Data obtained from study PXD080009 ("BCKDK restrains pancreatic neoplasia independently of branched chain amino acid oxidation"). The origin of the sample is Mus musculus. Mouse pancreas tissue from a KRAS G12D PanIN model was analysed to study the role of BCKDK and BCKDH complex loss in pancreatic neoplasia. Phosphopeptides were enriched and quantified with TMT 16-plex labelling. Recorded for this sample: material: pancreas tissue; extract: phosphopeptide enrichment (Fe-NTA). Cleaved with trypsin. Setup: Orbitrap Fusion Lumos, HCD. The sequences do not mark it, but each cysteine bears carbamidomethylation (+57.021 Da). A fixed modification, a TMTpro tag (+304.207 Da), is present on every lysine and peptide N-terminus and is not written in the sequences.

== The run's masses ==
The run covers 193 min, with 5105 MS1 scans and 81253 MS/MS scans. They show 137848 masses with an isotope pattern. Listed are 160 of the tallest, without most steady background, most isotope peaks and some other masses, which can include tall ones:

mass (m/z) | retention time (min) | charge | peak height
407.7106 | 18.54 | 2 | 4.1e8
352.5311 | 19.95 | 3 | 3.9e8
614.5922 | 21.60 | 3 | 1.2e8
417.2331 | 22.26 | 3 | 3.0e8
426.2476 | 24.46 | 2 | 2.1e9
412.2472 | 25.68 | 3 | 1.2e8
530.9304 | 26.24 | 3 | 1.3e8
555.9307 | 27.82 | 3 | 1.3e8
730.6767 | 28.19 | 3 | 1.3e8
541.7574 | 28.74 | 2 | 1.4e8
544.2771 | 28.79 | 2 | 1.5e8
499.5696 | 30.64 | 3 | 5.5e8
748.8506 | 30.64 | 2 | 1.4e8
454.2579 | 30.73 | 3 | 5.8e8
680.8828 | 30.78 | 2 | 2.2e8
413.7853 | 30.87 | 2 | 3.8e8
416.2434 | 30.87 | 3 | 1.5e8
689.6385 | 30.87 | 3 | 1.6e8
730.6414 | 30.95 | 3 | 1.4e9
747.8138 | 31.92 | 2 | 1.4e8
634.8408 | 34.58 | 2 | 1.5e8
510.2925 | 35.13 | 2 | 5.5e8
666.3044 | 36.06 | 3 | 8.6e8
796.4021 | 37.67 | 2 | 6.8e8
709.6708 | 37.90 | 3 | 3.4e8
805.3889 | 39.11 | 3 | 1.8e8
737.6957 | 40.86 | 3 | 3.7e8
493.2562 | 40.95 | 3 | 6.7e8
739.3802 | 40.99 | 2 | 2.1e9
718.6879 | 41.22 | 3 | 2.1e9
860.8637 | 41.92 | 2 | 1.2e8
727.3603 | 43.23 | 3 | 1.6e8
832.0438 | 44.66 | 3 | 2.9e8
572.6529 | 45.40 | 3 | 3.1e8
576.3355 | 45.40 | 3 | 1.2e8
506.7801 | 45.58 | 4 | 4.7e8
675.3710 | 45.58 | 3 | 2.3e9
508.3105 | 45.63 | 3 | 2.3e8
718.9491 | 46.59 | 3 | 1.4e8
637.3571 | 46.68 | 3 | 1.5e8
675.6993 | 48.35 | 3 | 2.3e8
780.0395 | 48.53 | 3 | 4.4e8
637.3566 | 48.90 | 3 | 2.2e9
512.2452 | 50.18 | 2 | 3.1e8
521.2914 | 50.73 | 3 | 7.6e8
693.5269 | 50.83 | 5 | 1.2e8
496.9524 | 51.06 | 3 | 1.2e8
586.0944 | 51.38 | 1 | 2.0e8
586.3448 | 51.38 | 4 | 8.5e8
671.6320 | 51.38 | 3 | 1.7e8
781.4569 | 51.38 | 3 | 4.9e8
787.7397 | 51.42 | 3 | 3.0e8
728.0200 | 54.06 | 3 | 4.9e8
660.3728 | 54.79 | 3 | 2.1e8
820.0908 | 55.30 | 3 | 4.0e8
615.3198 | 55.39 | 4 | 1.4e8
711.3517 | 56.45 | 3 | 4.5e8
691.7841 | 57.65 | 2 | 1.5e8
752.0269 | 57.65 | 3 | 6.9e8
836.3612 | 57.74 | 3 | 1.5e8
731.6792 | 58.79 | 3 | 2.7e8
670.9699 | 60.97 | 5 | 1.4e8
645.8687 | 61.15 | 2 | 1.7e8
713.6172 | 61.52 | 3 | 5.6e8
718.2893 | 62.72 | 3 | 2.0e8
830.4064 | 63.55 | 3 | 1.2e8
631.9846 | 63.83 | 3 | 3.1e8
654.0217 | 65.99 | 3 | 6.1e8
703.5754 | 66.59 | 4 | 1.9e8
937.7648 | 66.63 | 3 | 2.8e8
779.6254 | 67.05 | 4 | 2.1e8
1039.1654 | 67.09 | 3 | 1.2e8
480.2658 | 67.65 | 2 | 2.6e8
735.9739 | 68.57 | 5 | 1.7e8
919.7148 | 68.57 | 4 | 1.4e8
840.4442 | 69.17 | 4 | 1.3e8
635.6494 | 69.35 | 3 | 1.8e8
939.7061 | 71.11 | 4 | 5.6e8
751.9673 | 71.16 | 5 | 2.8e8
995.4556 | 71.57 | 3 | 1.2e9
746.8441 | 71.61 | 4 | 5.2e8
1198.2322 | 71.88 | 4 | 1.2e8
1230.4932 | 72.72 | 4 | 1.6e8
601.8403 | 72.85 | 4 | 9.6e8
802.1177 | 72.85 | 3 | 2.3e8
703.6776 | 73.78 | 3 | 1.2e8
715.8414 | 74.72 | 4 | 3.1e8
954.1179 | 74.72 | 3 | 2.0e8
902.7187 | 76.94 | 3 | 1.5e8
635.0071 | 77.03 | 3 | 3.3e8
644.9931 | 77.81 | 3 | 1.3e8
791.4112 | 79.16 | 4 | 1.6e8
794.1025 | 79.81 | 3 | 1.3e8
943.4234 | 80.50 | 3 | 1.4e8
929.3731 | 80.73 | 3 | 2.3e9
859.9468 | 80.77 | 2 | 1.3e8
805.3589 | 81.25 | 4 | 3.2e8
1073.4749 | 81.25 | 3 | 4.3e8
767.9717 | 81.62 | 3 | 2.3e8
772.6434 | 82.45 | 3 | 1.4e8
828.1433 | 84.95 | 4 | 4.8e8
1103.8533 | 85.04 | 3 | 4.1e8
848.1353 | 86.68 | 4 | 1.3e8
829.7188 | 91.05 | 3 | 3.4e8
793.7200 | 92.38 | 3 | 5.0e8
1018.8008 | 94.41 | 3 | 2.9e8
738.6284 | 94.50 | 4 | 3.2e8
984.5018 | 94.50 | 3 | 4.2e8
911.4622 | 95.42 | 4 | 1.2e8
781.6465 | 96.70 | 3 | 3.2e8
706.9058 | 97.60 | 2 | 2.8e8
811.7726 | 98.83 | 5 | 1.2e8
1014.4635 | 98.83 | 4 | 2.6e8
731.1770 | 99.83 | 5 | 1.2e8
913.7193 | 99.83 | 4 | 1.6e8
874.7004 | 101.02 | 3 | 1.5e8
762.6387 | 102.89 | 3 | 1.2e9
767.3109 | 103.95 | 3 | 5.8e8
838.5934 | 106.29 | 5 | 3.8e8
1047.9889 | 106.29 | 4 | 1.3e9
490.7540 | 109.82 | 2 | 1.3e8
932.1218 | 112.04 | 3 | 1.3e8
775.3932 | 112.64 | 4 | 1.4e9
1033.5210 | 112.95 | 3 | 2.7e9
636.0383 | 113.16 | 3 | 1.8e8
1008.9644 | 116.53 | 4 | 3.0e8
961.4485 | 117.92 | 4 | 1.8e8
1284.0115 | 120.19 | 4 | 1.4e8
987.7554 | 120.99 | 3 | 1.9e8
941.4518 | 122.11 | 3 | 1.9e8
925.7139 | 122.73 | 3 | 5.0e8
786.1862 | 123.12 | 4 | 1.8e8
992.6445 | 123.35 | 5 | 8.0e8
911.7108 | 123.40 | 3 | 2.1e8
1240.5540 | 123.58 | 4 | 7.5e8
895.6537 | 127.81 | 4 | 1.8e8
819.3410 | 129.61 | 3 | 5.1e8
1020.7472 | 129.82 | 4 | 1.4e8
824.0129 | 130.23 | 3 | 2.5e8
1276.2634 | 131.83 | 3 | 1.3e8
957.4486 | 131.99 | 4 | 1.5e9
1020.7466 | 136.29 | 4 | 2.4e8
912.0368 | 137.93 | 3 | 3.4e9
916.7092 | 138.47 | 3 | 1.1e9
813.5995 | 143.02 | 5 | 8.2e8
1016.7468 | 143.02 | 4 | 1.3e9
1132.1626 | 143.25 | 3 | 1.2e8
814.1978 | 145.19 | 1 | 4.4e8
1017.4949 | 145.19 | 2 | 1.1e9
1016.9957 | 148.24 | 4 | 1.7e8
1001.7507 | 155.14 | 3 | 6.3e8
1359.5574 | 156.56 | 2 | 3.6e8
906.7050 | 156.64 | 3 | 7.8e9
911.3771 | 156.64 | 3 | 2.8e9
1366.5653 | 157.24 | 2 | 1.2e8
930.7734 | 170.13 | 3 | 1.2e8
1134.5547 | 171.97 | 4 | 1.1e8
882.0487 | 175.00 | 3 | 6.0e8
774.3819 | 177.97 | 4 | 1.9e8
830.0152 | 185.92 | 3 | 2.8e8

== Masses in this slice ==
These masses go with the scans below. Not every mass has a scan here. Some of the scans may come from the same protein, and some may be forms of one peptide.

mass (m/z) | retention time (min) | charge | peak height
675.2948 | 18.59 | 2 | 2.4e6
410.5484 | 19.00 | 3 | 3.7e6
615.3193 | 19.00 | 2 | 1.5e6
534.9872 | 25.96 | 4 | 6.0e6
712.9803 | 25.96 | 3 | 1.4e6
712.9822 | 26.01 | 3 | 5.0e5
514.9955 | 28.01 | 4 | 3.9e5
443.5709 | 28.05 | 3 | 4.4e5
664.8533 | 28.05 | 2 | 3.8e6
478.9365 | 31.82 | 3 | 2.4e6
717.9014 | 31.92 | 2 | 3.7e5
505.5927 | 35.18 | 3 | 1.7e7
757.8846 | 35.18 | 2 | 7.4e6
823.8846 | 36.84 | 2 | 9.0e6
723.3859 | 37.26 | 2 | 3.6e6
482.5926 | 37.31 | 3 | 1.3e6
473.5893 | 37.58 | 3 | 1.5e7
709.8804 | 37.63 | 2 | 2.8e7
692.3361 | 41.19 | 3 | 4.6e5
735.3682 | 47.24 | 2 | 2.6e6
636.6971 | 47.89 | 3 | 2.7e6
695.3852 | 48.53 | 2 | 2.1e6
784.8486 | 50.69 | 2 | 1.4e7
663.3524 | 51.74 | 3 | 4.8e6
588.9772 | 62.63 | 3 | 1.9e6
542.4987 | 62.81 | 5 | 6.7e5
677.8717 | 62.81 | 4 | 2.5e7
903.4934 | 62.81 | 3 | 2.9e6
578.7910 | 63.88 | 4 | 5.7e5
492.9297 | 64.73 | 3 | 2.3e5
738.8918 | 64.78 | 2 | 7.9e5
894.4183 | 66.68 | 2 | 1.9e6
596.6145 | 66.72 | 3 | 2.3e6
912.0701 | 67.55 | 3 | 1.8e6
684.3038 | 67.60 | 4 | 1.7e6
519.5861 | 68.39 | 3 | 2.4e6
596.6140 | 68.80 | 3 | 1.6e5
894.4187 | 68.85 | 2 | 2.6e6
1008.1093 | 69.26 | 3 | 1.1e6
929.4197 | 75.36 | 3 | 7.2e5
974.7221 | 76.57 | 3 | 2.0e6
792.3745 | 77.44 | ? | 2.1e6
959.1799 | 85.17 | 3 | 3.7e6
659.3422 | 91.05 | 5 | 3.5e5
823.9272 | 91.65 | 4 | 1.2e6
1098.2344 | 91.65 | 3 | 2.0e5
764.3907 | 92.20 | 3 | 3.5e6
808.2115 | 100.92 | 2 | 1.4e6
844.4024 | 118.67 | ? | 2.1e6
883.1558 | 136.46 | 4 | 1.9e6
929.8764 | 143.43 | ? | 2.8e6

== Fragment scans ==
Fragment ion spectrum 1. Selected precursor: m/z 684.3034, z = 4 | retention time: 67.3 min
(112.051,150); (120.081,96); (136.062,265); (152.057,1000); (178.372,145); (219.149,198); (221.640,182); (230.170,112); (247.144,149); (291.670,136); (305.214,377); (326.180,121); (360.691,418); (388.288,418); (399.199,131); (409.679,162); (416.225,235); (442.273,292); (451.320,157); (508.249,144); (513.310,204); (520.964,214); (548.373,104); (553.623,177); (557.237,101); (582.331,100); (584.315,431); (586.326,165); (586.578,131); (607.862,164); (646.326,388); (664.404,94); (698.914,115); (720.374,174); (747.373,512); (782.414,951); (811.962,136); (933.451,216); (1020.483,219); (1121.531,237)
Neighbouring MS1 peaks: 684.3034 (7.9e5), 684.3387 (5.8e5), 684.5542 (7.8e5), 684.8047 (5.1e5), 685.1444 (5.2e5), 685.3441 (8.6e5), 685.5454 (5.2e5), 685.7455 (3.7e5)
Candidates:
- HAS(ph)S(ph)S(ph)PES(ph)LKPTPAPGSR	99%
Labelled peaks:
- y4, 416.23
- y6, 584.32
- y8, 782.41
- y9(2+), 607.86
- y10(2+), 664.40
- b1, 442.27
- b1(2+), 221.64
- b2, 513.31
- y4-NH3, 399.20
- y11-H3PO4(2+), 698.91
- y13-H3PO4(2+), 811.96
- b3-H3PO4, 582.33
- b3-H3PO4(2+), 291.67
- cleaved tag, 305.21

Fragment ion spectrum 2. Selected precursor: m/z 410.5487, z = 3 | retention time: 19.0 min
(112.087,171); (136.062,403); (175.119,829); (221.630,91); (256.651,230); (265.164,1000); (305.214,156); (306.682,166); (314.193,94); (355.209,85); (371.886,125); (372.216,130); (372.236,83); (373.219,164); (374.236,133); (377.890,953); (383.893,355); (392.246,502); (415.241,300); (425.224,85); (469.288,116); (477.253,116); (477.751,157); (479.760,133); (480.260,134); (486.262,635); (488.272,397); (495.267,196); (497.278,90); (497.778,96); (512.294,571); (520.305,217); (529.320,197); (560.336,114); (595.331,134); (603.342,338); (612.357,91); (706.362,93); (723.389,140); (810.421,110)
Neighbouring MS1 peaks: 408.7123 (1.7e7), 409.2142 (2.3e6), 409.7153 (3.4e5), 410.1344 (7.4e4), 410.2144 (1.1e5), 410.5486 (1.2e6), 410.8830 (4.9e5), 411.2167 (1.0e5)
Candidates:
- SQT(ph)PTRR	99%
Labelled peaks:
- y1, 175.12
- y4, 529.32
- y4(2+), 265.16
- b1, 392.25
- b2, 520.31
- y2-NH3, 314.19
- y3-NH3, 415.24
- y4-NH3, 512.29
- y4-NH3(2+), 256.65
- y5-H3PO4, 612.36
- y5-H3PO4(2+), 306.68
- b3-H3PO4, 603.34
- precursor-H3PO4(3+), 377.89
- PTR internal, 355.21
- immonium R-NH3, 112.09
- cleaved tag, 305.21

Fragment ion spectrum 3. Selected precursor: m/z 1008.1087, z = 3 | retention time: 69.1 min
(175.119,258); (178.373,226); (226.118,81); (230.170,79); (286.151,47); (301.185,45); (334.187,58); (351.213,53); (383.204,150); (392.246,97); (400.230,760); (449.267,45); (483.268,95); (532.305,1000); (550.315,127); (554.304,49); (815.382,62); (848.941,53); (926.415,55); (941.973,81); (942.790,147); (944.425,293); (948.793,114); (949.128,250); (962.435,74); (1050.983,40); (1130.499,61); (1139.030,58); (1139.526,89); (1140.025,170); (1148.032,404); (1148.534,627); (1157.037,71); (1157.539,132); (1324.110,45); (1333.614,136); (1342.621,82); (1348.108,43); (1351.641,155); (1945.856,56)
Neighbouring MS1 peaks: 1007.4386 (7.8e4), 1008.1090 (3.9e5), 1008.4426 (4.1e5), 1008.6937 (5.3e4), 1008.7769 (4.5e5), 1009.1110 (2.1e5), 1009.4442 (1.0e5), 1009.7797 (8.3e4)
Candidates:
- SGT(ph)PPRPGSVTNMQADECTAT(ph)PQR	55%
- SGTPPRPGS(ph)VTNMQADECTAT(ph)PQR	20%
- SGTPPRPGSVT(ph)NMQADECTAT(ph)PQR	10%
Too few site-determining ions to place the modification firmly.
Labelled peaks (best match):
- y1, 175.12
- y3, 400.23
- b1, 392.25
- b2, 449.27
- y2-NH3, 286.15
- y3-NH3, 383.20
- y4-H3PO4, 483.27
- y5-H3PO4, 554.30
- y7-H3PO4, 815.38
- y8-H3PO4, 944.43
- y10-H3PO4, 1130.50
- y19-H3PO4(2+), 1050.98
- y21-H3PO4(2+), 1148.03
- b3-H3PO4, 532.31
- b14-H3PO4(2+), 848.94
- b16-H3PO4(2+), 941.97
- PQ internal, 226.12
- PPR internal, 351.21
- y21-H3PO4(2+) iso1, 1148.53

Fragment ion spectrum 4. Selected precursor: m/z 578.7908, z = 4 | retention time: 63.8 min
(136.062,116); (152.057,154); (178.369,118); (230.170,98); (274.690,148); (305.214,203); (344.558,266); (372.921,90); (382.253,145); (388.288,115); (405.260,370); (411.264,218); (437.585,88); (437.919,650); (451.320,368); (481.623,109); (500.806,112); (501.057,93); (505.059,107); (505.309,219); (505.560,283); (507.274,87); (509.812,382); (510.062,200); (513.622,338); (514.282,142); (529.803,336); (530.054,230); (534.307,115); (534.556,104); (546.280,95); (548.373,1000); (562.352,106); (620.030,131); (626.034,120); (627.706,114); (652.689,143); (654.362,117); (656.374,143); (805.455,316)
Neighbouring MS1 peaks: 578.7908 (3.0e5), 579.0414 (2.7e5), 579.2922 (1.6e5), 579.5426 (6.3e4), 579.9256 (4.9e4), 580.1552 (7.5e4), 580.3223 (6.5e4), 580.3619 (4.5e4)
Candidates:
- KS(ph)RS(ph)IS(ph)PCPK	30%
Labelled peaks:
- y1, 451.32
- y2, 548.37
- y2(2+), 274.69
- y4, 805.46
- cleaved tag, 305.21

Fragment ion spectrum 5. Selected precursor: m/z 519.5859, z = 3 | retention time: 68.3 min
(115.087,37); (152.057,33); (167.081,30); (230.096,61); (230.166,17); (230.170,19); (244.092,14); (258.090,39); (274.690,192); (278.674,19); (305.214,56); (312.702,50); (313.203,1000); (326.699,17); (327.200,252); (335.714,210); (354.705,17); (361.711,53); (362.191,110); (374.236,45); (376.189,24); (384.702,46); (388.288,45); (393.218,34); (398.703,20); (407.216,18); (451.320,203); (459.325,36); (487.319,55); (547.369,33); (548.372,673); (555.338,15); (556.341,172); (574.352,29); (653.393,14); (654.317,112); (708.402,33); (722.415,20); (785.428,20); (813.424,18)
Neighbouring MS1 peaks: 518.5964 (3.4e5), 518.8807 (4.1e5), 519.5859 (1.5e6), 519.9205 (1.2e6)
Candidates:
- S(ph)IS(ph)PCPK	99%
Labelled peaks:
- y1, 451.32
- y2, 548.37
- y2(2+), 274.69
- y3, 708.40
- y3(2+), 354.71
- b2-H3PO4, 487.32
- b3-H3PO4, 654.32
- cleaved tag, 305.21

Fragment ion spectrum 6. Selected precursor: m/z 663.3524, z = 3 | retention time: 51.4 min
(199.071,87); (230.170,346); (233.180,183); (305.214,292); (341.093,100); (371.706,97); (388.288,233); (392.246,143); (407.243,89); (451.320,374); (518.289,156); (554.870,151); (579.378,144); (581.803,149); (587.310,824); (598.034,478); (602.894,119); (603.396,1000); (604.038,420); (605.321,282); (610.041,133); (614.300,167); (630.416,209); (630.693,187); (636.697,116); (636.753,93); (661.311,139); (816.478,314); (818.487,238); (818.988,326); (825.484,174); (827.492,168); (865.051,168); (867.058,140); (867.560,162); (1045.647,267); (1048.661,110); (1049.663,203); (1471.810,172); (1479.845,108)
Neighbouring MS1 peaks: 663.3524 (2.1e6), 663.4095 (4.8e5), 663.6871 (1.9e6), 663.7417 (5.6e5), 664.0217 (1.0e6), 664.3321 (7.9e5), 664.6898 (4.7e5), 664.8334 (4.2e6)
Candidates:
- SGS(ph)S(ph)PPKQK	95%
Labelled peaks:
- y1, 451.32
- y2, 579.38
- y4(2+), 554.87
- y5(2+), 603.40
- b1, 392.25
- b3-H3PO4, 518.29
- precursor-H3PO4(3+), 630.69
- cleaved tag, 305.21

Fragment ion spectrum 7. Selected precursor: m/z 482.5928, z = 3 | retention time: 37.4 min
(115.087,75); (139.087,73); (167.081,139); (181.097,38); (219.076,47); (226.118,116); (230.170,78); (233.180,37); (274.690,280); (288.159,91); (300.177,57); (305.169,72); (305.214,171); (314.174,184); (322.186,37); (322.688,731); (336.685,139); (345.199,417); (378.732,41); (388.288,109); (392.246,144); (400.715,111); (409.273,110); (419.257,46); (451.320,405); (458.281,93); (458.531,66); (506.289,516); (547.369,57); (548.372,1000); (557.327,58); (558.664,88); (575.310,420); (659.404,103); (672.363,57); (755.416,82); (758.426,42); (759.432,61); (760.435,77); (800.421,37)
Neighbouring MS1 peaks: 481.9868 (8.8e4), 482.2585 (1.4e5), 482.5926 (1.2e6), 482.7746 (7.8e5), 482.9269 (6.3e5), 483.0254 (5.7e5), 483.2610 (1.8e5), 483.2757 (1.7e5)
Candidates:
- SNS(ph)PQPK	99%
Labelled peaks:
- y1, 451.32
- y2, 548.37
- y2(2+), 274.69
- b1, 392.25
- b2, 506.29
- y3-NH3, 659.40
- y4-NH3(2+), 378.73
- b3-H3PO4, 575.31
- b4-H3PO4, 672.36
- b5-H3PO4, 800.42
- PQ internal, 226.12
- cleaved tag, 305.21

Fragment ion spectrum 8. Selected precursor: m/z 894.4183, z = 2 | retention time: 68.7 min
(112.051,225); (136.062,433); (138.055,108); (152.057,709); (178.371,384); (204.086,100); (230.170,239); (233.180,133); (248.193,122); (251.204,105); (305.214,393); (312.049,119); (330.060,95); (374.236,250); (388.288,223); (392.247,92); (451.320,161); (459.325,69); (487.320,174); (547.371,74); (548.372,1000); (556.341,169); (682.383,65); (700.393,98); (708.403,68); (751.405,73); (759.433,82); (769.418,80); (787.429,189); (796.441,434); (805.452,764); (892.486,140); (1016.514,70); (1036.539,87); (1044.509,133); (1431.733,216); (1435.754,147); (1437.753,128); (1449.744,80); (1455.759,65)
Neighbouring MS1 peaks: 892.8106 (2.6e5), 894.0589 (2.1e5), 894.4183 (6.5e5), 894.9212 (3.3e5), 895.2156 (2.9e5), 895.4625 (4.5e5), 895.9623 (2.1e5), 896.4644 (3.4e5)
Candidates:
- S(ph)LS(ph)GSSPCPK	90%
Labelled peaks:
- y1, 451.32
- y2, 548.37
- y3, 708.40
- y4, 805.45
- y5, 892.49
- y7, 1036.54
- b2-H3PO4, 487.32
- cleaved tag, 305.21

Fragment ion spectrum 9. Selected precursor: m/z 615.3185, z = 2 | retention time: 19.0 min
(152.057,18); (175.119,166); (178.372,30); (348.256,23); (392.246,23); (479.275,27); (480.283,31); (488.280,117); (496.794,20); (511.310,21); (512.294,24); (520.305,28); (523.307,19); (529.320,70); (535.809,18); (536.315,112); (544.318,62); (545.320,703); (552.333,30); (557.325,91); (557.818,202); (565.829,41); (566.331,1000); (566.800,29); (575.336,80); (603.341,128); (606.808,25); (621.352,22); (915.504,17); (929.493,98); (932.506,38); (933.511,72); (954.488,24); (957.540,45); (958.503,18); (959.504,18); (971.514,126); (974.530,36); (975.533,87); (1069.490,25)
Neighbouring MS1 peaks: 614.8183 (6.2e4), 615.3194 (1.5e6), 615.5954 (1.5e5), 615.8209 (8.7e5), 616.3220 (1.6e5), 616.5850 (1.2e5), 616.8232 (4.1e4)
The same neutral mass as scan 2, at another charge and at about the same time. Recurring here: that scan's b1, b2, y1 and y4.
Candidates:
- SQT(ph)PTRR	95%
Labelled peaks:
- y1, 175.12
- y4, 529.32
- b1, 392.25
- b2, 520.31
- y4-H2O, 511.31
- y4-NH3, 512.29
- b3-H3PO4, 603.34
- b6-H3PO4, 957.54
- b6-H3PO4(2+), 479.28
- precursor-H3PO4(2+), 566.33
- precursor-NH3(2+), 606.81

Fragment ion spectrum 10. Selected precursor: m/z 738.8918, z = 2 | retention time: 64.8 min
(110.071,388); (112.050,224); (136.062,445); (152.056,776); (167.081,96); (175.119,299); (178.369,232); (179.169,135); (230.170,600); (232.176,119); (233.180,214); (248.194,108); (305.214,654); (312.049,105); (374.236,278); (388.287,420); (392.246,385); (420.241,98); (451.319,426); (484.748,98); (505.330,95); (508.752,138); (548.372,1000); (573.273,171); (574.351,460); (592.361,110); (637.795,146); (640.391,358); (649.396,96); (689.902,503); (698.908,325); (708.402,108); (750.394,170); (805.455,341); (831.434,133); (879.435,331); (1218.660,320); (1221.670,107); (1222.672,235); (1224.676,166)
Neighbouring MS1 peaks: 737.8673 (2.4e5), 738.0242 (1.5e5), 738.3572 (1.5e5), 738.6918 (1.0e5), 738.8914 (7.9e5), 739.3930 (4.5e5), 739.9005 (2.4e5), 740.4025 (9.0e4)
Relative to scan 5, this peptide measures about 79.97 Da lighter. The peaks in common include scan 5's y1, y2 and y3.
Candidates:
- SIS(ph)PCPK	99%
Labelled peaks:
- y1, 451.32
- y2, 548.37
- y3, 708.40
- y4, 805.46
- b1, 392.25
- b2, 505.33
- b3-H3PO4, 574.35
- b5-H3PO4, 831.43
- precursor-H3PO4(2+), 689.90
- cleaved tag, 305.21

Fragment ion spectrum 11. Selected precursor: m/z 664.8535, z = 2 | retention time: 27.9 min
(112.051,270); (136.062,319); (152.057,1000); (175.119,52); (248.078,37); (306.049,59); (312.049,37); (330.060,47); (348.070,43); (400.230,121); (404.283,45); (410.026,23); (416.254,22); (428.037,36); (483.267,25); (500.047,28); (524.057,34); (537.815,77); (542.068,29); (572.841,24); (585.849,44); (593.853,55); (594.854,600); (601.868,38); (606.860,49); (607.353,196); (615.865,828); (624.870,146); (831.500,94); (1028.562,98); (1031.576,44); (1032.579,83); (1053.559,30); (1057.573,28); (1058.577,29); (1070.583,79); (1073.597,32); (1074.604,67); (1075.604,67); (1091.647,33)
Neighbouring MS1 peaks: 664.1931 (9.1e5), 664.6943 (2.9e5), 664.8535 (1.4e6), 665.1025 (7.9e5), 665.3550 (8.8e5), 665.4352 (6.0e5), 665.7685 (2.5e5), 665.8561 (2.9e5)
Candidates:
- VTSRT(ph)PQR	90%
Labelled peaks:
- y1, 175.12
- y3, 400.23
- b1, 404.28
- y4-H3PO4, 483.27
- b5-H3PO4, 831.50
- b5-H3PO4(2+), 416.25
- precursor-H3PO4(2+), 615.87

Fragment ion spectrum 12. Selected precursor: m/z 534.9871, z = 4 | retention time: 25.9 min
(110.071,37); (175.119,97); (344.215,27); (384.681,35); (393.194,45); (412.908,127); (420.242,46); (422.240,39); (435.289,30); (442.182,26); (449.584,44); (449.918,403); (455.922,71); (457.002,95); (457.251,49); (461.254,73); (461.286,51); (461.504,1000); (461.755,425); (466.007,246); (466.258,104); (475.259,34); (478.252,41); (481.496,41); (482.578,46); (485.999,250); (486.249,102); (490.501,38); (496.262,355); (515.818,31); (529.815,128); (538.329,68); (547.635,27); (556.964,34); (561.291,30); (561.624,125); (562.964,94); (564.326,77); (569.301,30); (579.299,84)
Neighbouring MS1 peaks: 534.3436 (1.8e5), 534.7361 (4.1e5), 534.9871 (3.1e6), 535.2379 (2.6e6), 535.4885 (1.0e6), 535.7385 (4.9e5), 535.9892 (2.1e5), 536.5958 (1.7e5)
Candidates:
- DKS(ph)HS(ph)HT(ph)PSHR	98%
Labelled peaks:
- y1, 175.12
- y4, 496.26
- b1, 420.24
- y4-H2O, 478.25
- y5-H3PO4, 579.30
- y7-H3PO4(2+), 442.18
- b3-H3PO4(2+), 461.29
- b4-H3PO4(2+), 529.82
- immonium H, 110.07

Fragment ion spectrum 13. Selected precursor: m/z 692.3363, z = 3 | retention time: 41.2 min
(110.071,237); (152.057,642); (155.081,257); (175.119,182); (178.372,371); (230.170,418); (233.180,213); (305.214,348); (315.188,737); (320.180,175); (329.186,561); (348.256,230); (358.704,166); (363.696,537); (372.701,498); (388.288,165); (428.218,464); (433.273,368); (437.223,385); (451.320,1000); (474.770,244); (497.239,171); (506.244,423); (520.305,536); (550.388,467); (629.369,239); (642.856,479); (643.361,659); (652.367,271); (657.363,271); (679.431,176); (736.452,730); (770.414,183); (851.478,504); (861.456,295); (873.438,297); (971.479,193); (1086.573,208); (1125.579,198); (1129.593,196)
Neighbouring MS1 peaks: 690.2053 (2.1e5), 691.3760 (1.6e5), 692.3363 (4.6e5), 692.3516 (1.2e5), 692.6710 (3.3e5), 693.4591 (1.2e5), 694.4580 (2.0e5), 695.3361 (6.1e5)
Candidates:
- QSHSESS(ph)PDGEVK	65%
- QSHSES(ph)SPDGEVK	25%
- QSHS(ph)ESSPDGEVK	5%
Too few site-determining ions to place the modification firmly.
Labelled peaks (best match):
- y1, 451.32
- y2, 550.39
- y3, 679.43
- y4, 736.45
- y5, 851.48
- y6(2+), 474.77
- b1, 433.27
- b2, 520.31
- b3, 657.36
- b3(2+), 329.19
- b4(2+), 372.70
- b5, 873.44
- b5(2+), 437.22
- b3-H2O(2+), 320.18
- b4-H2O(2+), 363.70
- b5-H2O(2+), 428.22
- a3, 629.37
- immonium H, 110.07
- cleaved tag, 305.21

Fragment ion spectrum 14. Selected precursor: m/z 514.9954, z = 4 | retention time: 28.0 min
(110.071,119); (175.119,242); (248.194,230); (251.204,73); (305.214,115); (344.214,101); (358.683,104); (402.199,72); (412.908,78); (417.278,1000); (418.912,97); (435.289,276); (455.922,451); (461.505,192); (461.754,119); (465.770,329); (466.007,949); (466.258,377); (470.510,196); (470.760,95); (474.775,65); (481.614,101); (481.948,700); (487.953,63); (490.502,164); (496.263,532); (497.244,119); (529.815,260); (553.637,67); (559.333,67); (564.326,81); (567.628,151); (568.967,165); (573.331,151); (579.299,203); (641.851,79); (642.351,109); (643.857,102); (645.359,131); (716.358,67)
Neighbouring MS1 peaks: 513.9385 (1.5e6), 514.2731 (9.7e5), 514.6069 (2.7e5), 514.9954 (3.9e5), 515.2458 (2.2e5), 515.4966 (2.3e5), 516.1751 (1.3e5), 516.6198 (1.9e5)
Candidates:
- DKS(ph)HSHT(ph)PSHR	95%
Labelled peaks:
- y1, 175.12
- y4, 496.26
- y5-H3PO4, 579.30
- y6-H3PO4, 716.36
- y6-H3PO4(2+), 358.68
- y7-H3PO4(2+), 402.20
- b4-H3PO4(2+), 529.82
- b5-H3PO4(2+), 573.33
- b6-H3PO4(2+), 641.85
- precursor-H3PO4(4+), 490.50
- immonium H, 110.07
- cleaved tag, 305.21
- b6-H3PO4(2+) iso1, 642.35

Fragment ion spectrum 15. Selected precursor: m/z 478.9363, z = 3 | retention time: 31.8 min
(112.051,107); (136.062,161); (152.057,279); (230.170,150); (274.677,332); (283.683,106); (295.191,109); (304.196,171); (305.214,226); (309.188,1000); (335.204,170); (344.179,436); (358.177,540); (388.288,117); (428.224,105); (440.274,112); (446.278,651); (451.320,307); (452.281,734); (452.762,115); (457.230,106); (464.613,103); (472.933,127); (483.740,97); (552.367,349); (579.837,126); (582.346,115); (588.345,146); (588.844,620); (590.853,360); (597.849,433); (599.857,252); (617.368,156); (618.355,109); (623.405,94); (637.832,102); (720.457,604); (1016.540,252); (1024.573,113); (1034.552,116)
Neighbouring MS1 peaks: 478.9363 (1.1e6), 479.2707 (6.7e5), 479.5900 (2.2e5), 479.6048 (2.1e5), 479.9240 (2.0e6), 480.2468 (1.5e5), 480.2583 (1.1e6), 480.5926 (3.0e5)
Candidates:
- SRS(ph)PATK	98%
Labelled peaks:
- y1, 451.32
- y2, 552.37
- y3, 623.41
- y4, 720.46
- b2(2+), 274.68
- b3(2+), 358.18
- b3-H3PO4, 617.37
- b3-H3PO4(2+), 309.19
- b6-H2O(2+), 483.74
- precursor-H3PO4(3+), 446.28
- precursor-H2O(3+), 472.93
- cleaved tag, 305.21

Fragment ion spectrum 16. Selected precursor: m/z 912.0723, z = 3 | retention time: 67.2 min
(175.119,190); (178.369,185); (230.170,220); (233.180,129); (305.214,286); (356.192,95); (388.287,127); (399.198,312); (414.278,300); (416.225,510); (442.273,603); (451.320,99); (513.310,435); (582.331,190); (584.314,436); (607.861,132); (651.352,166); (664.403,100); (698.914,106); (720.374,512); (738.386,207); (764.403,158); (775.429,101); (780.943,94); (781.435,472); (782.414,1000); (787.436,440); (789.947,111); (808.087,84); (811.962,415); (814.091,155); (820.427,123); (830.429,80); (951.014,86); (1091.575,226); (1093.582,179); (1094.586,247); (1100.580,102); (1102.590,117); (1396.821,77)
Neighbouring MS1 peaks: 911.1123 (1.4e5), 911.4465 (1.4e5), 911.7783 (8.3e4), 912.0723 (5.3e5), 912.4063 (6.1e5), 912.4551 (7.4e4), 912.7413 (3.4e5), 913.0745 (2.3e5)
The same neutral mass as scan 1, in a different charge state and at about the same time. Shared peaks include that scan's b1, b2, y4, y6, y8, y9(2+) and y10(2+).
Candidates:
- HAS(ph)S(ph)S(ph)PES(ph)LKPTPAPGSR	98%
Labelled peaks:
- y1, 175.12
- y4, 416.23
- y6, 584.31
- y8, 782.41
- y9(2+), 607.86
- y10(2+), 664.40
- b1, 442.27
- b2, 513.31
- y4-NH3, 399.20
- y8-H2O, 764.40
- y11-H3PO4, 1396.82
- y11-H3PO4(2+), 698.91
- y13-H3PO4(2+), 811.96
- b3-H3PO4, 582.33
- a1, 414.28
- cleaved tag, 305.21

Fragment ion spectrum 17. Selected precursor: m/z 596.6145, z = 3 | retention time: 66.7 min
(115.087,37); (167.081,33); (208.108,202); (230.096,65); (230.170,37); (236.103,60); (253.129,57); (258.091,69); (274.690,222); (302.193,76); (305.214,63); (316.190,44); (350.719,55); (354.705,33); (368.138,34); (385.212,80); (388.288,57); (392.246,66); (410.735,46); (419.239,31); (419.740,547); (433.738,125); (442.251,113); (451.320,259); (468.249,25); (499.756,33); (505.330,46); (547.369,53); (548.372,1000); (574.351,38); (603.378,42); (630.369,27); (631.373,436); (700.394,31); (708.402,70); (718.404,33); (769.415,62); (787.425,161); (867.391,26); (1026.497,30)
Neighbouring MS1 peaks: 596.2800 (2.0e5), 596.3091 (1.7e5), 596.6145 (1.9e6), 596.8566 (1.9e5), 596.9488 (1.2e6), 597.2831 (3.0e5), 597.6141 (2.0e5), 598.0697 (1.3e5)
Same neutral mass as scan 8, in a different charge state, but 2 min earlier. A modification may sit on another residue here, which would move the fragments between the two sites. The peaks in common include scan 8's y1, y2 and y3.
Candidates:
- SLS(ph)GSS(ph)PCPK	95%
Labelled peaks:
- y1, 451.32
- y2, 548.37
- y2(2+), 274.69
- y3, 708.40
- y3(2+), 354.71
- b1, 392.25
- b2, 505.33
- b3-H3PO4, 574.35
- b4-H3PO4, 631.37
- b5-H3PO4, 718.40
- PC-CO internal, 230.10
- PC internal, 258.09
- cleaved tag, 305.21

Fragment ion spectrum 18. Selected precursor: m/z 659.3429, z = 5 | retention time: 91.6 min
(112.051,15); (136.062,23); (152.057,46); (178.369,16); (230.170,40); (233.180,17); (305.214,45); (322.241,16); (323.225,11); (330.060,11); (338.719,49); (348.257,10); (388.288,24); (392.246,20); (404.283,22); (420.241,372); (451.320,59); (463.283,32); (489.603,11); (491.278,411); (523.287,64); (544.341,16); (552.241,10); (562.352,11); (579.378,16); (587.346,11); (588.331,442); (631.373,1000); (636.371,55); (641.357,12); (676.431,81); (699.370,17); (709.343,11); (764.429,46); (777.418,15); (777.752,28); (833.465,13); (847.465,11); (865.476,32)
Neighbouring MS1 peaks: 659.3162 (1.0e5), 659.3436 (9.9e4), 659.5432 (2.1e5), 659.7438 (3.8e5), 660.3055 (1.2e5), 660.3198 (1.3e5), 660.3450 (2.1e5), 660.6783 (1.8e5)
Candidates:
- SMLQTPPDQNLSGSKS(ph)PCPQK	65%
- SMLQTPPDQNLS(ph)GSKSPCPQK	15%
- SMLQTPPDQNLSGS(ph)KSPCPQK	10%
Too few site-determining ions to place the modification firmly.
Labelled peaks (best match):
- y1, 451.32
- y2, 579.38
- y3, 676.43
- y3(2+), 338.72
- b1, 392.25
- b2, 523.29
- b3, 636.37
- b4, 764.43
- b5, 865.48
- y2-NH3, 562.35
- y10-H3PO4(2+), 833.47
- b5-H2O, 847.47
- cleaved tag, 305.21

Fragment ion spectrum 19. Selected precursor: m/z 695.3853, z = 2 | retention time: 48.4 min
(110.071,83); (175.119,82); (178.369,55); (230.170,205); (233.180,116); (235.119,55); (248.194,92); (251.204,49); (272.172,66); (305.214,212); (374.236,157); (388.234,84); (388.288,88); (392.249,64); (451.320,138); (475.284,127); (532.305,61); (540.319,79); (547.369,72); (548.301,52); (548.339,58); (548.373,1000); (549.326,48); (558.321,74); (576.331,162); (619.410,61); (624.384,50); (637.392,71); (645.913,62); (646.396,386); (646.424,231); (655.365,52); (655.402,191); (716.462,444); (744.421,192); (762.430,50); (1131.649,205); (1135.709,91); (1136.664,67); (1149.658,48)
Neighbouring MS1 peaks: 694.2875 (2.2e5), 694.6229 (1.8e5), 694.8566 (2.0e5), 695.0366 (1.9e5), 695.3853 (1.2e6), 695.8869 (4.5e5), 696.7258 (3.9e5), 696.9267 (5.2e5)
Candidates:
- ST(ph)TPAPK	40%
- STT(ph)PAPK	35%
- S(ph)TTPAPK	20%
Too few site-determining ions to place the modification firmly.
Labelled peaks (best match):
- y1, 451.32
- y2, 548.37
- y3, 619.41
- y4, 716.46
- b1, 392.25
- b2-H3PO4, 475.28
- b3-H3PO4, 576.33
- b5-H3PO4, 744.42
- precursor-H3PO4(2+), 646.40
- cleaved tag, 305.21

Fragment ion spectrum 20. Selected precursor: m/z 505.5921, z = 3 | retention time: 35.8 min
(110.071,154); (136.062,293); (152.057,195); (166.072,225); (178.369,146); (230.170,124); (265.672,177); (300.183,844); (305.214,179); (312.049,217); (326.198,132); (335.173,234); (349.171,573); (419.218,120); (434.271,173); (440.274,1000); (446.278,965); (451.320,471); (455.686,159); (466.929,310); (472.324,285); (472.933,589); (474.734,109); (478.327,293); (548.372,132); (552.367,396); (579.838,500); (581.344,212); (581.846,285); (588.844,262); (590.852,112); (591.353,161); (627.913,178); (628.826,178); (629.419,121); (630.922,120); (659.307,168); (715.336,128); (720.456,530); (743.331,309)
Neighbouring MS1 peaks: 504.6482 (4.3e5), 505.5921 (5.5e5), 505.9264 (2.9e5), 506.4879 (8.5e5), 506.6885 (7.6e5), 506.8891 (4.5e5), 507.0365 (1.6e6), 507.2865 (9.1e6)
Compared with scan 15, this peptide measures about 79.97 Da heavier. Shared peaks include scan 15's y1, y2 and y4.
Candidates:
- S(ph)RS(ph)PATK	85%
Labelled peaks:
- y1, 451.32
- y2, 552.37
- y4, 720.46
- b2-H3PO4(2+), 265.67
- b3-H3PO4(2+), 349.17
- precursor-H3PO4(3+), 472.93
- cleaved tag, 305.21

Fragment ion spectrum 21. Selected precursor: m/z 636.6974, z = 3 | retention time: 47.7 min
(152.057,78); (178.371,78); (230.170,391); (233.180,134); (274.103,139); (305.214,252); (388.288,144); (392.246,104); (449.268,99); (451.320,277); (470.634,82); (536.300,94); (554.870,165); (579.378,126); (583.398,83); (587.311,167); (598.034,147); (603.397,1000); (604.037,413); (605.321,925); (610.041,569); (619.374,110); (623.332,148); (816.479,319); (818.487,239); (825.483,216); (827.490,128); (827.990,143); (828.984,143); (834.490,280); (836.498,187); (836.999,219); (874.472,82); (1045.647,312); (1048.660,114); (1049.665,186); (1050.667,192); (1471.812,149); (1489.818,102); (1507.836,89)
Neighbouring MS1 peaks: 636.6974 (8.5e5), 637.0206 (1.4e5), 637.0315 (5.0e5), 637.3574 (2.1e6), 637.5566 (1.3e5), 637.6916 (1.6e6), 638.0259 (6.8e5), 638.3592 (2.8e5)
Relative to scan 6, this peptide measures about 79.97 Da lighter. The peaks in common include scan 6's b1, y1, y2, y4(2+) and y5(2+).
Candidates:
- SGSS(ph)PPKQK	99%
Labelled peaks:
- y1, 451.32
- y2, 579.38
- y4(2+), 554.87
- y5(2+), 603.40
- b1, 392.25
- b2, 449.27
- b3, 536.30
- b4-H3PO4, 605.32
- precursor-H3PO4(3+), 604.04
- cleaved tag, 305.21

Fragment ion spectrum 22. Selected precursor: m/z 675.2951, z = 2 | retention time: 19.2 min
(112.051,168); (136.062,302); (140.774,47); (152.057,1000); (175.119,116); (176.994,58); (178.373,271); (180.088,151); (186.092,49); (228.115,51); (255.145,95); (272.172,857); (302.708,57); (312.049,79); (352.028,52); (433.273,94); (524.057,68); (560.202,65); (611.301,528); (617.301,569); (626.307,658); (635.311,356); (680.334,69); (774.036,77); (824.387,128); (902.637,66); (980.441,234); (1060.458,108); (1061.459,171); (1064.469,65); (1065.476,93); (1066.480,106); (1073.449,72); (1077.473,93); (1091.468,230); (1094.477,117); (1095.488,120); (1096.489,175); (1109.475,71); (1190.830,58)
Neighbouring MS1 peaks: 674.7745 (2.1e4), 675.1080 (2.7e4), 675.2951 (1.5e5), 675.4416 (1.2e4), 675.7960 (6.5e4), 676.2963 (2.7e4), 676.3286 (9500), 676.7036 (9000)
Candidates:
- QSCSGSS(ph)PR	95%
Labelled peaks:
- y1, 175.12
- y2, 272.17
- b1, 433.27
- b3, 680.33
- b5, 824.39
- y2-NH3, 255.15
- b7-H3PO4, 980.44
- precursor-H3PO4(2+), 626.31

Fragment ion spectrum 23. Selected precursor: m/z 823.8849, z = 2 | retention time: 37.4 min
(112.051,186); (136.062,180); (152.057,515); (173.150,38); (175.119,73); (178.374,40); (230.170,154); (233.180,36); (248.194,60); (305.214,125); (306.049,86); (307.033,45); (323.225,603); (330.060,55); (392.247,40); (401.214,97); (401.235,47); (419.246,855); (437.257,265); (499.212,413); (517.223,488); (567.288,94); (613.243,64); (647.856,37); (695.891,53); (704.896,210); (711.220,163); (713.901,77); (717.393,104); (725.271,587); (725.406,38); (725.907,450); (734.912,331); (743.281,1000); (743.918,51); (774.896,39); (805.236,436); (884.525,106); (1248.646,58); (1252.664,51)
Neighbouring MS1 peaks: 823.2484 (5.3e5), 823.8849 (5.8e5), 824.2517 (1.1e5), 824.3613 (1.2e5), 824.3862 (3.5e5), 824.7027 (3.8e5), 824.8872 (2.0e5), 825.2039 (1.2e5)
Candidates:
- SAVRPS(ph)PS(ph)PER	80%
- S(ph)AVRPSPS(ph)PER	10%
Too few site-determining ions to place the modification firmly.
Labelled peaks (best match):
- y1, 175.12
- y3, 401.21
- b1, 392.25
- y5-H3PO4, 567.29
- b6-H3PO4, 884.53
- precursor-H3PO4(2+), 774.90
- cleaved tag, 305.21

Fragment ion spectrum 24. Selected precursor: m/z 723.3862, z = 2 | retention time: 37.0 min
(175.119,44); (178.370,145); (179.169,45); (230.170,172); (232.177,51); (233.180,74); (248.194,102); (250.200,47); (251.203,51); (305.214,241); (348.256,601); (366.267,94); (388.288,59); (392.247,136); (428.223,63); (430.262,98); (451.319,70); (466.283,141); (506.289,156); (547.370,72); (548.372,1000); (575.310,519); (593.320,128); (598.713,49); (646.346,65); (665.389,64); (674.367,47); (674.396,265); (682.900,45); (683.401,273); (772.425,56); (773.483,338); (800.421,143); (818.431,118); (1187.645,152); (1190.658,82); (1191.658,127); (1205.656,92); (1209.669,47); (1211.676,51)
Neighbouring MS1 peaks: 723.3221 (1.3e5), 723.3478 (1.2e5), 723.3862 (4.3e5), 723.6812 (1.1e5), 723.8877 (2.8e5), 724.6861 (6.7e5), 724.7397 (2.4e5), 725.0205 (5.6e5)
The same neutral mass as scan 7, at another charge and at about the same time. Shared peaks include scan 7's b1, b2, y1 and y2.
Candidates:
- SNS(ph)PQPK	99%
Labelled peaks:
- y1, 451.32
- y2, 548.37
- y4, 773.48
- b1, 392.25
- b2, 506.29
- b3-H3PO4, 575.31
- b5-H3PO4, 800.42
- precursor-H3PO4(2+), 674.40
- cleaved tag, 305.21

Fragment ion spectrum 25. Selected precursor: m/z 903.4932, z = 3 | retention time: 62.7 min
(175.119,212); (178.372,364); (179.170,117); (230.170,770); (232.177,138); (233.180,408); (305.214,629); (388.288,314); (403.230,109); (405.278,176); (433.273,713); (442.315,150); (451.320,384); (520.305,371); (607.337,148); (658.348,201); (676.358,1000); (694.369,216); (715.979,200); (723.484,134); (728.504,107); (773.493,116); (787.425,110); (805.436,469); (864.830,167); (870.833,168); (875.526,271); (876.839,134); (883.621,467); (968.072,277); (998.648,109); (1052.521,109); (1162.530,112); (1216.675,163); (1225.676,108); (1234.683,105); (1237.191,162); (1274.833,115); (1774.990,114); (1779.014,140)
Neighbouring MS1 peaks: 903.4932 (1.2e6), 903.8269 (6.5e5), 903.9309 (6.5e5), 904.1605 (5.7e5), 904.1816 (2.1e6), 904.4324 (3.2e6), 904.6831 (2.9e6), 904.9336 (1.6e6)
Candidates:
- QSSS(ph)PYEDKDKK	95%
Labelled peaks:
- y1, 451.32
- y2, 883.62
- y2(2+), 442.32
- y3, 998.65
- y4(2+), 715.98
- y5(2+), 773.49
- y8(2+), 968.07
- b1, 433.27
- b2, 520.31
- b3, 607.34
- b4-H3PO4, 676.36
- a1, 405.28
- precursor-H3PO4(3+), 870.83
- PYEDKD internal, 1052.52
- cleaved tag, 305.21

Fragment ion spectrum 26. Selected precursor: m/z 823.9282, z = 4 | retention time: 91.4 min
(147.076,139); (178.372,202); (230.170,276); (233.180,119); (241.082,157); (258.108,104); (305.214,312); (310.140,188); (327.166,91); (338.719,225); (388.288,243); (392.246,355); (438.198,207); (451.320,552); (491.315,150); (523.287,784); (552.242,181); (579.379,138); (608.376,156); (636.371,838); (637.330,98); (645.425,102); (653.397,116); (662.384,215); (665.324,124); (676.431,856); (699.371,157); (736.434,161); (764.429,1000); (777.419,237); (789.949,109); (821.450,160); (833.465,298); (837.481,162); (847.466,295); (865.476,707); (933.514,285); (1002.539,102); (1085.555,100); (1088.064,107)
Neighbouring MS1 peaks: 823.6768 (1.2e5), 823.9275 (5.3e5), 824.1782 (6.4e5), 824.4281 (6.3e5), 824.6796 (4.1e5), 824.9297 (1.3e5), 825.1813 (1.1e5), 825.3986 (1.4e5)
Candidates:
- SMLQTPPDQNLSGSKS(ph)PCPQK	90%
- SMLQTPPDQNLSGS(ph)KSPCPQK	5%
Too few site-determining ions to place the modification firmly.
Labelled peaks (best match):
- y1, 451.32
- y2, 579.38
- y3, 676.43
- y3(2+), 338.72
- y5, 933.51
- b1, 392.25
- b2, 523.29
- b3, 636.37
- b4, 764.43
- b5, 865.48
- y6-H3PO4, 1002.54
- y9-H3PO4(2+), 789.95
- y10-H3PO4(2+), 833.47
- b5-H2O, 847.47
- a3, 608.38
- a4, 736.43
- a5, 837.48
- PPD internal, 310.14
- QTP internal, 327.17
- PPDQ internal, 438.20
- PPDQN internal, 552.24
- PPDQNL internal, 665.32
- cleaved tag, 305.21

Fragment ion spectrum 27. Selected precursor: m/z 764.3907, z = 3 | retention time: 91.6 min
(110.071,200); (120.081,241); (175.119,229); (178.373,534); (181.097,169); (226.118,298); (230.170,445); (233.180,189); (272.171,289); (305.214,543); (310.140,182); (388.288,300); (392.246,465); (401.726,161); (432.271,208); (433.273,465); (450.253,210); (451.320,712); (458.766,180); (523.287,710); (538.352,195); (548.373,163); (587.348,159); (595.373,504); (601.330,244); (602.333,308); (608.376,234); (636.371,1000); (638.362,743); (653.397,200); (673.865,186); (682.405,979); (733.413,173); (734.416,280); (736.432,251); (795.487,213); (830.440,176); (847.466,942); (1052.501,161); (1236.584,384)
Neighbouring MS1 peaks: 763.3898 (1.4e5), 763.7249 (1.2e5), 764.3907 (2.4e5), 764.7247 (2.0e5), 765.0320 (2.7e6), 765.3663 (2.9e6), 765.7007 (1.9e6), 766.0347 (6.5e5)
Relative to scan 26, this peptide measures about 1001.53 Da lighter. Shared peaks include that scan's b1, b2, b3 and y1.
Candidates:
- SMLQT(ph)PPDQNLSGSK	99%
Labelled peaks:
- y1, 451.32
- y2, 538.35
- y3, 595.37
- y4, 682.41
- y5, 795.49
- y10(2+), 673.87
- b1, 392.25
- b2, 523.29
- b3, 636.37
- b5-H3PO4, 847.47
- a3, 608.38
- PPD internal, 310.14
- cleaved tag, 305.21

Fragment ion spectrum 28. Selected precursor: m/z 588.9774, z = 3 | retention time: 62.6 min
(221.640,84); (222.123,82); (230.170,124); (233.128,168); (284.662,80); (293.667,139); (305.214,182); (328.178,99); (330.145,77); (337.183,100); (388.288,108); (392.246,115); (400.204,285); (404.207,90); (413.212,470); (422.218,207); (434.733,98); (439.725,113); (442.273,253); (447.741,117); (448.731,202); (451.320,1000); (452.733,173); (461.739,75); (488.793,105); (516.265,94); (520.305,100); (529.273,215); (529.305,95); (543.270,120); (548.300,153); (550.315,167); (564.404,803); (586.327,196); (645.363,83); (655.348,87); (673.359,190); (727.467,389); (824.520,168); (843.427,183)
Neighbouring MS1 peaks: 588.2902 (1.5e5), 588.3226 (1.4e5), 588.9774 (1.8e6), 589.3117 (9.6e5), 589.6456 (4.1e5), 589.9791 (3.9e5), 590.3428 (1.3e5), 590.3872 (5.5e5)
Candidates:
- HSGSTS(ph)PYLK	85%
- HSGST(ph)SPYLK	10%
Too few site-determining ions to place the modification firmly.
Labelled peaks (best match):
- y1, 451.32
- y2, 564.40
- y3, 727.47
- y4, 824.52
- b1, 442.27
- b1(2+), 221.64
- b2, 529.31
- b3, 586.33
- b3(2+), 293.67
- b4, 673.36
- b4(2+), 337.18
- b3-H2O(2+), 284.66
- b4-H2O, 655.35
- b4-H2O(2+), 328.18
- b6-H3PO4, 843.43
- b6-H3PO4(2+), 422.22
- a4, 645.36
- cleaved tag, 305.21

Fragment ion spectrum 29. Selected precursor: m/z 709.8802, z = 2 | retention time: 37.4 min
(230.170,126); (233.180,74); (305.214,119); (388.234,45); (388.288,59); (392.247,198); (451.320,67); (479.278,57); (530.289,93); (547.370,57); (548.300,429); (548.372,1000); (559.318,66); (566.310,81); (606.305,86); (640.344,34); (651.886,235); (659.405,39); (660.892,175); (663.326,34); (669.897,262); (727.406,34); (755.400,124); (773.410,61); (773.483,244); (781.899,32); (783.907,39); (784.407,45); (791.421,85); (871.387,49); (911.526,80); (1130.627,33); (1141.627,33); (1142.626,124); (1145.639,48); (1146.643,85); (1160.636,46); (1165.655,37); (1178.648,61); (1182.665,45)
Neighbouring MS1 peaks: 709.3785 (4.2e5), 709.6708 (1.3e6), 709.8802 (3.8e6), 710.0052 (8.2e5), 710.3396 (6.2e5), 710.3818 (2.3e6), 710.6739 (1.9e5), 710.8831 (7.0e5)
Candidates:
- SSS(ph)PQPK	99%
Labelled peaks:
- y1, 451.32
- y2, 548.37
- y4, 773.48
- b1, 392.25
- b2, 479.28
- b5, 871.39
- y3-NH3, 659.41
- b3-H3PO4, 548.30
- b5-H3PO4, 773.41
- precursor-H3PO4(2+), 660.89
- cleaved tag, 305.21

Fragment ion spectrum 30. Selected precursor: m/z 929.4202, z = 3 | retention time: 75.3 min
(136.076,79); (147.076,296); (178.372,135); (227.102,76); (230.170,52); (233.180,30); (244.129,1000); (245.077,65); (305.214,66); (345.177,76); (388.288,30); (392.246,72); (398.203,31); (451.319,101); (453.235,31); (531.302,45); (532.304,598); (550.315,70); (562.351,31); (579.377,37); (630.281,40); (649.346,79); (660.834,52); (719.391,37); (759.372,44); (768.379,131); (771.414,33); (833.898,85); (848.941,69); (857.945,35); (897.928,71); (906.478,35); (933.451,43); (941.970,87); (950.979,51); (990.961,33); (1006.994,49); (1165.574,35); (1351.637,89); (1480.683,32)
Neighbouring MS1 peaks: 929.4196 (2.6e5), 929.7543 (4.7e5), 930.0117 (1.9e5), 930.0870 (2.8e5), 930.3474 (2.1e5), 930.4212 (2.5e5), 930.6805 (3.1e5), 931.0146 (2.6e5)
Candidates:
- SGT(ph)PPRPGSVTNMQADECTATPQ	60%
- SGTPPRPGS(ph)VTNMQADECTATPQ	35%
Too few site-determining ions to place the modification firmly.
Labelled peaks (best match):
- y1, 147.08
- y2, 244.13
- y3, 345.18
- b1, 392.25
- b3, 630.28
- b10(2+), 660.83
- b12(2+), 768.38
- b13(2+), 833.90
- b14(2+), 897.93
- b15(2+), 933.45
- b16(2+), 990.96
- y2-NH3, 227.10
- y4-H2O, 398.20
- b3-H3PO4, 532.30
- b12-H3PO4(2+), 719.39
- b12-H2O(2+), 759.37
- b14-H3PO4(2+), 848.94
- b16-H3PO4(2+), 941.97
- DE internal, 245.08
- cleaved tag, 305.21

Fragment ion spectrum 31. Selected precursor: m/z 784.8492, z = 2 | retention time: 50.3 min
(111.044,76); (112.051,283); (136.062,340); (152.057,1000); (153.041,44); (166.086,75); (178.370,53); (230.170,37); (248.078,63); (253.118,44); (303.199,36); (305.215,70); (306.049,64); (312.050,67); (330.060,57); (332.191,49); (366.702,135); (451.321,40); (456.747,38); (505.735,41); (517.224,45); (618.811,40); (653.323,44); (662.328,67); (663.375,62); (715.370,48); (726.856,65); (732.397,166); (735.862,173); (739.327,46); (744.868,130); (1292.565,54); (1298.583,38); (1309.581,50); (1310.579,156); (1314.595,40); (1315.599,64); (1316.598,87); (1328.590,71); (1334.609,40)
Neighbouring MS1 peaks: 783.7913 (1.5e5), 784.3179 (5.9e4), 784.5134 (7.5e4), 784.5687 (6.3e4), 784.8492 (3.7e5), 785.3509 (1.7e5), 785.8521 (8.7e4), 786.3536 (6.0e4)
Candidates:
- SRDS(ph)PTGSSGSF	85%
Labelled peaks:
- y1, 166.09
- y2, 253.12
- y8, 739.33
- b3, 663.38
- b4-H3PO4, 732.40
- b6-H2O(2+), 505.74
- b11-H3PO4(2+), 653.32
- precursor-H3PO4(2+), 735.86
- cleaved tag, 305.22

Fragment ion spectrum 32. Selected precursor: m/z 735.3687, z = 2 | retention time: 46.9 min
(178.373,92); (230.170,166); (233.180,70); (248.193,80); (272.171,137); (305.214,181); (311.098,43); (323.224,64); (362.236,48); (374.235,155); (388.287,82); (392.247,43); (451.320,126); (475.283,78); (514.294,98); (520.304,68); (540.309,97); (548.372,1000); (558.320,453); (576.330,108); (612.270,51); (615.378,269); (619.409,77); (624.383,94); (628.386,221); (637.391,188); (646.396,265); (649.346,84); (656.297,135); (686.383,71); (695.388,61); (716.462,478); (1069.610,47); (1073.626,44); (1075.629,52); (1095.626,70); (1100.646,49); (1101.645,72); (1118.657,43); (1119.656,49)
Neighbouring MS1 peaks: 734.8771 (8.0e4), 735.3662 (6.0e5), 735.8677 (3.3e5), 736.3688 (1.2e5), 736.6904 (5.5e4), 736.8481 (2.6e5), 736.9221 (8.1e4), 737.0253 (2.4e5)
Candidates:
- ST(ph)T(ph)PAPK	75%
- S(ph)TT(ph)PAPK	25%
Too few site-determining ions to place the modification firmly.
Labelled peaks (best match):
- y1, 451.32
- y2, 548.37
- y3, 619.41
- y4, 716.46
- b1, 392.25
- b2-H3PO4, 475.28
- b3-H3PO4, 656.30
- precursor-H3PO4(2+), 686.38
- cleaved tag, 305.21

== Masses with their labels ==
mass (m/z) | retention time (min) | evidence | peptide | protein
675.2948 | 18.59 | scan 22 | QSCSGSS(ph)PR | Srrm2
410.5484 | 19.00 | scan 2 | SQT(ph)PTRR | Srrm2
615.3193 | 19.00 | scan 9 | SQT(ph)PTRR | Srrm2
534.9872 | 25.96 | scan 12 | DKS(ph)HS(ph)HT(ph)PSHR | Srrm2
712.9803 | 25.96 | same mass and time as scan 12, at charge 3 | DKS(ph)HS(ph)HT(ph)PSHR | Srrm2
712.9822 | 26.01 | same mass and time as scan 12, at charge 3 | DKS(ph)HS(ph)HT(ph)PSHR | Srrm2
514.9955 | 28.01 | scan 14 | DKS(ph)HSHT(ph)PSHR | Srrm2
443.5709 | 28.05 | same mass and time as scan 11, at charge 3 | VTSRT(ph)PQR | Srrm2
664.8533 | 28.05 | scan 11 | VTSRT(ph)PQR | Srrm2
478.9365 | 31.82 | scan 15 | SRS(ph)PATK | Srrm2
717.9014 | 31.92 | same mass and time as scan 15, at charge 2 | SRS(ph)PATK | Srrm2
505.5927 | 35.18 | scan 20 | S(ph)RS(ph)PATK | Srrm2
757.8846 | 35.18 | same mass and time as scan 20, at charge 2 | S(ph)RS(ph)PATK | Srrm2
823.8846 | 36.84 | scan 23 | SAVRPS(ph)PS(ph)PER (site uncertain) | Srrm2
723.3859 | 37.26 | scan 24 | SNS(ph)PQPK | Srrm2
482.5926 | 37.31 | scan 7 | SNS(ph)PQPK | Srrm2
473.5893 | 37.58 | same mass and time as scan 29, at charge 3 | SSS(ph)PQPK | Srrm2 (or a close relative)
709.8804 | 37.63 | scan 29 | SSS(ph)PQPK | Srrm2 (or a close relative)
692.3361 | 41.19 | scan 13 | QSHSESS(ph)PDGEVK (site uncertain) | Srrm2
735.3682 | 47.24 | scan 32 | ST(ph)T(ph)PAPK (site uncertain) | Srrm2
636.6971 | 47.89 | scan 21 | SGSS(ph)PPKQK | Srrm2
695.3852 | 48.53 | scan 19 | ST(ph)TPAPK (site uncertain) | Srrm2
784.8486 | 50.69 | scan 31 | SRDS(ph)PTGSSGSF | Srrm2
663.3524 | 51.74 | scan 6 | SGS(ph)S(ph)PPKQK | Srrm2
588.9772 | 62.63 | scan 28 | HSGSTS(ph)PYLK (site uncertain) | Srrm2
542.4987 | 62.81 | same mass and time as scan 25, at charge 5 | QSSS(ph)PYEDKDKK | Srrm2
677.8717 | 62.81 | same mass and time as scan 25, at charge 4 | QSSS(ph)PYEDKDKK | Srrm2
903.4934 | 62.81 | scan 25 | QSSS(ph)PYEDKDKK | Srrm2
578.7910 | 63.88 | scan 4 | KS(ph)RS(ph)IS(ph)PCPK (only a guess) | Srrm2, if the peptide is right
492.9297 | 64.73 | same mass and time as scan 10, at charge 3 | SIS(ph)PCPK | Srrm2
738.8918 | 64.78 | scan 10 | SIS(ph)PCPK | Srrm2
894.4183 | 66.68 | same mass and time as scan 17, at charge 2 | SLS(ph)GSS(ph)PCPK | Srrm2
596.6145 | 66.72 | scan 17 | SLS(ph)GSS(ph)PCPK | Srrm2
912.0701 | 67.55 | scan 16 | HAS(ph)S(ph)S(ph)PES(ph)LKPTPAPGSR | Srrm2
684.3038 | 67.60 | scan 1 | HAS(ph)S(ph)S(ph)PES(ph)LKPTPAPGSR | Srrm2
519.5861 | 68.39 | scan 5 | S(ph)IS(ph)PCPK | Srrm2
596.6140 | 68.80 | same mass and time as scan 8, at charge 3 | S(ph)LS(ph)GSSPCPK | Srrm2
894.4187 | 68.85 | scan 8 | S(ph)LS(ph)GSSPCPK | Srrm2
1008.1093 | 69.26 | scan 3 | SGT(ph)PPRPGSVTNMQADECTAT(ph)PQR (site uncertain) | Srrm2
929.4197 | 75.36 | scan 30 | SGT(ph)PPRPGSVTNMQADECTATPQ (site uncertain) | Srrm2
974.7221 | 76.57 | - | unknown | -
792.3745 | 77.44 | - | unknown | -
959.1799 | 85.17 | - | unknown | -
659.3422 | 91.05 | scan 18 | SMLQTPPDQNLSGSKS(ph)PCPQK (site uncertain) | Srrm2
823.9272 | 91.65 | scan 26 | SMLQTPPDQNLSGSKS(ph)PCPQK (site uncertain) | Srrm2
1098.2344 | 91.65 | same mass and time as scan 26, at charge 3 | SMLQTPPDQNLSGSKS(ph)PCPQK (site uncertain) | Srrm2
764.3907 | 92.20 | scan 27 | SMLQT(ph)PPDQNLSGSK | Srrm2
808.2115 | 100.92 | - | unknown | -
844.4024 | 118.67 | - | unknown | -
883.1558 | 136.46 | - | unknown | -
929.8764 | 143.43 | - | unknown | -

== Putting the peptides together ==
- Scans 1, 2, 3, 5, 6, 7, 8, 9, 10, 11, 12, 13, 14, 15, 16, 17, 18, 19, 20, 21, 22, 23, 24, 25, 26, 27, 28, 29, 30, 31 and 32: 21 peptides of Serine/arginine repetitive matrix protein 2 (Srrm2, Q8BTI8). These scans cover residues 250-256, 330-341, 344-354, 431-448, 468-478, 482-488, 773-782, 785-791, 794-802, 812-818, 821-857, 864-872, 886-892, 915-922, 926-932 and 959-1001 of its 2703 residues. 1 of the peptides could also come from a close relative. Scan 4 may belong here too.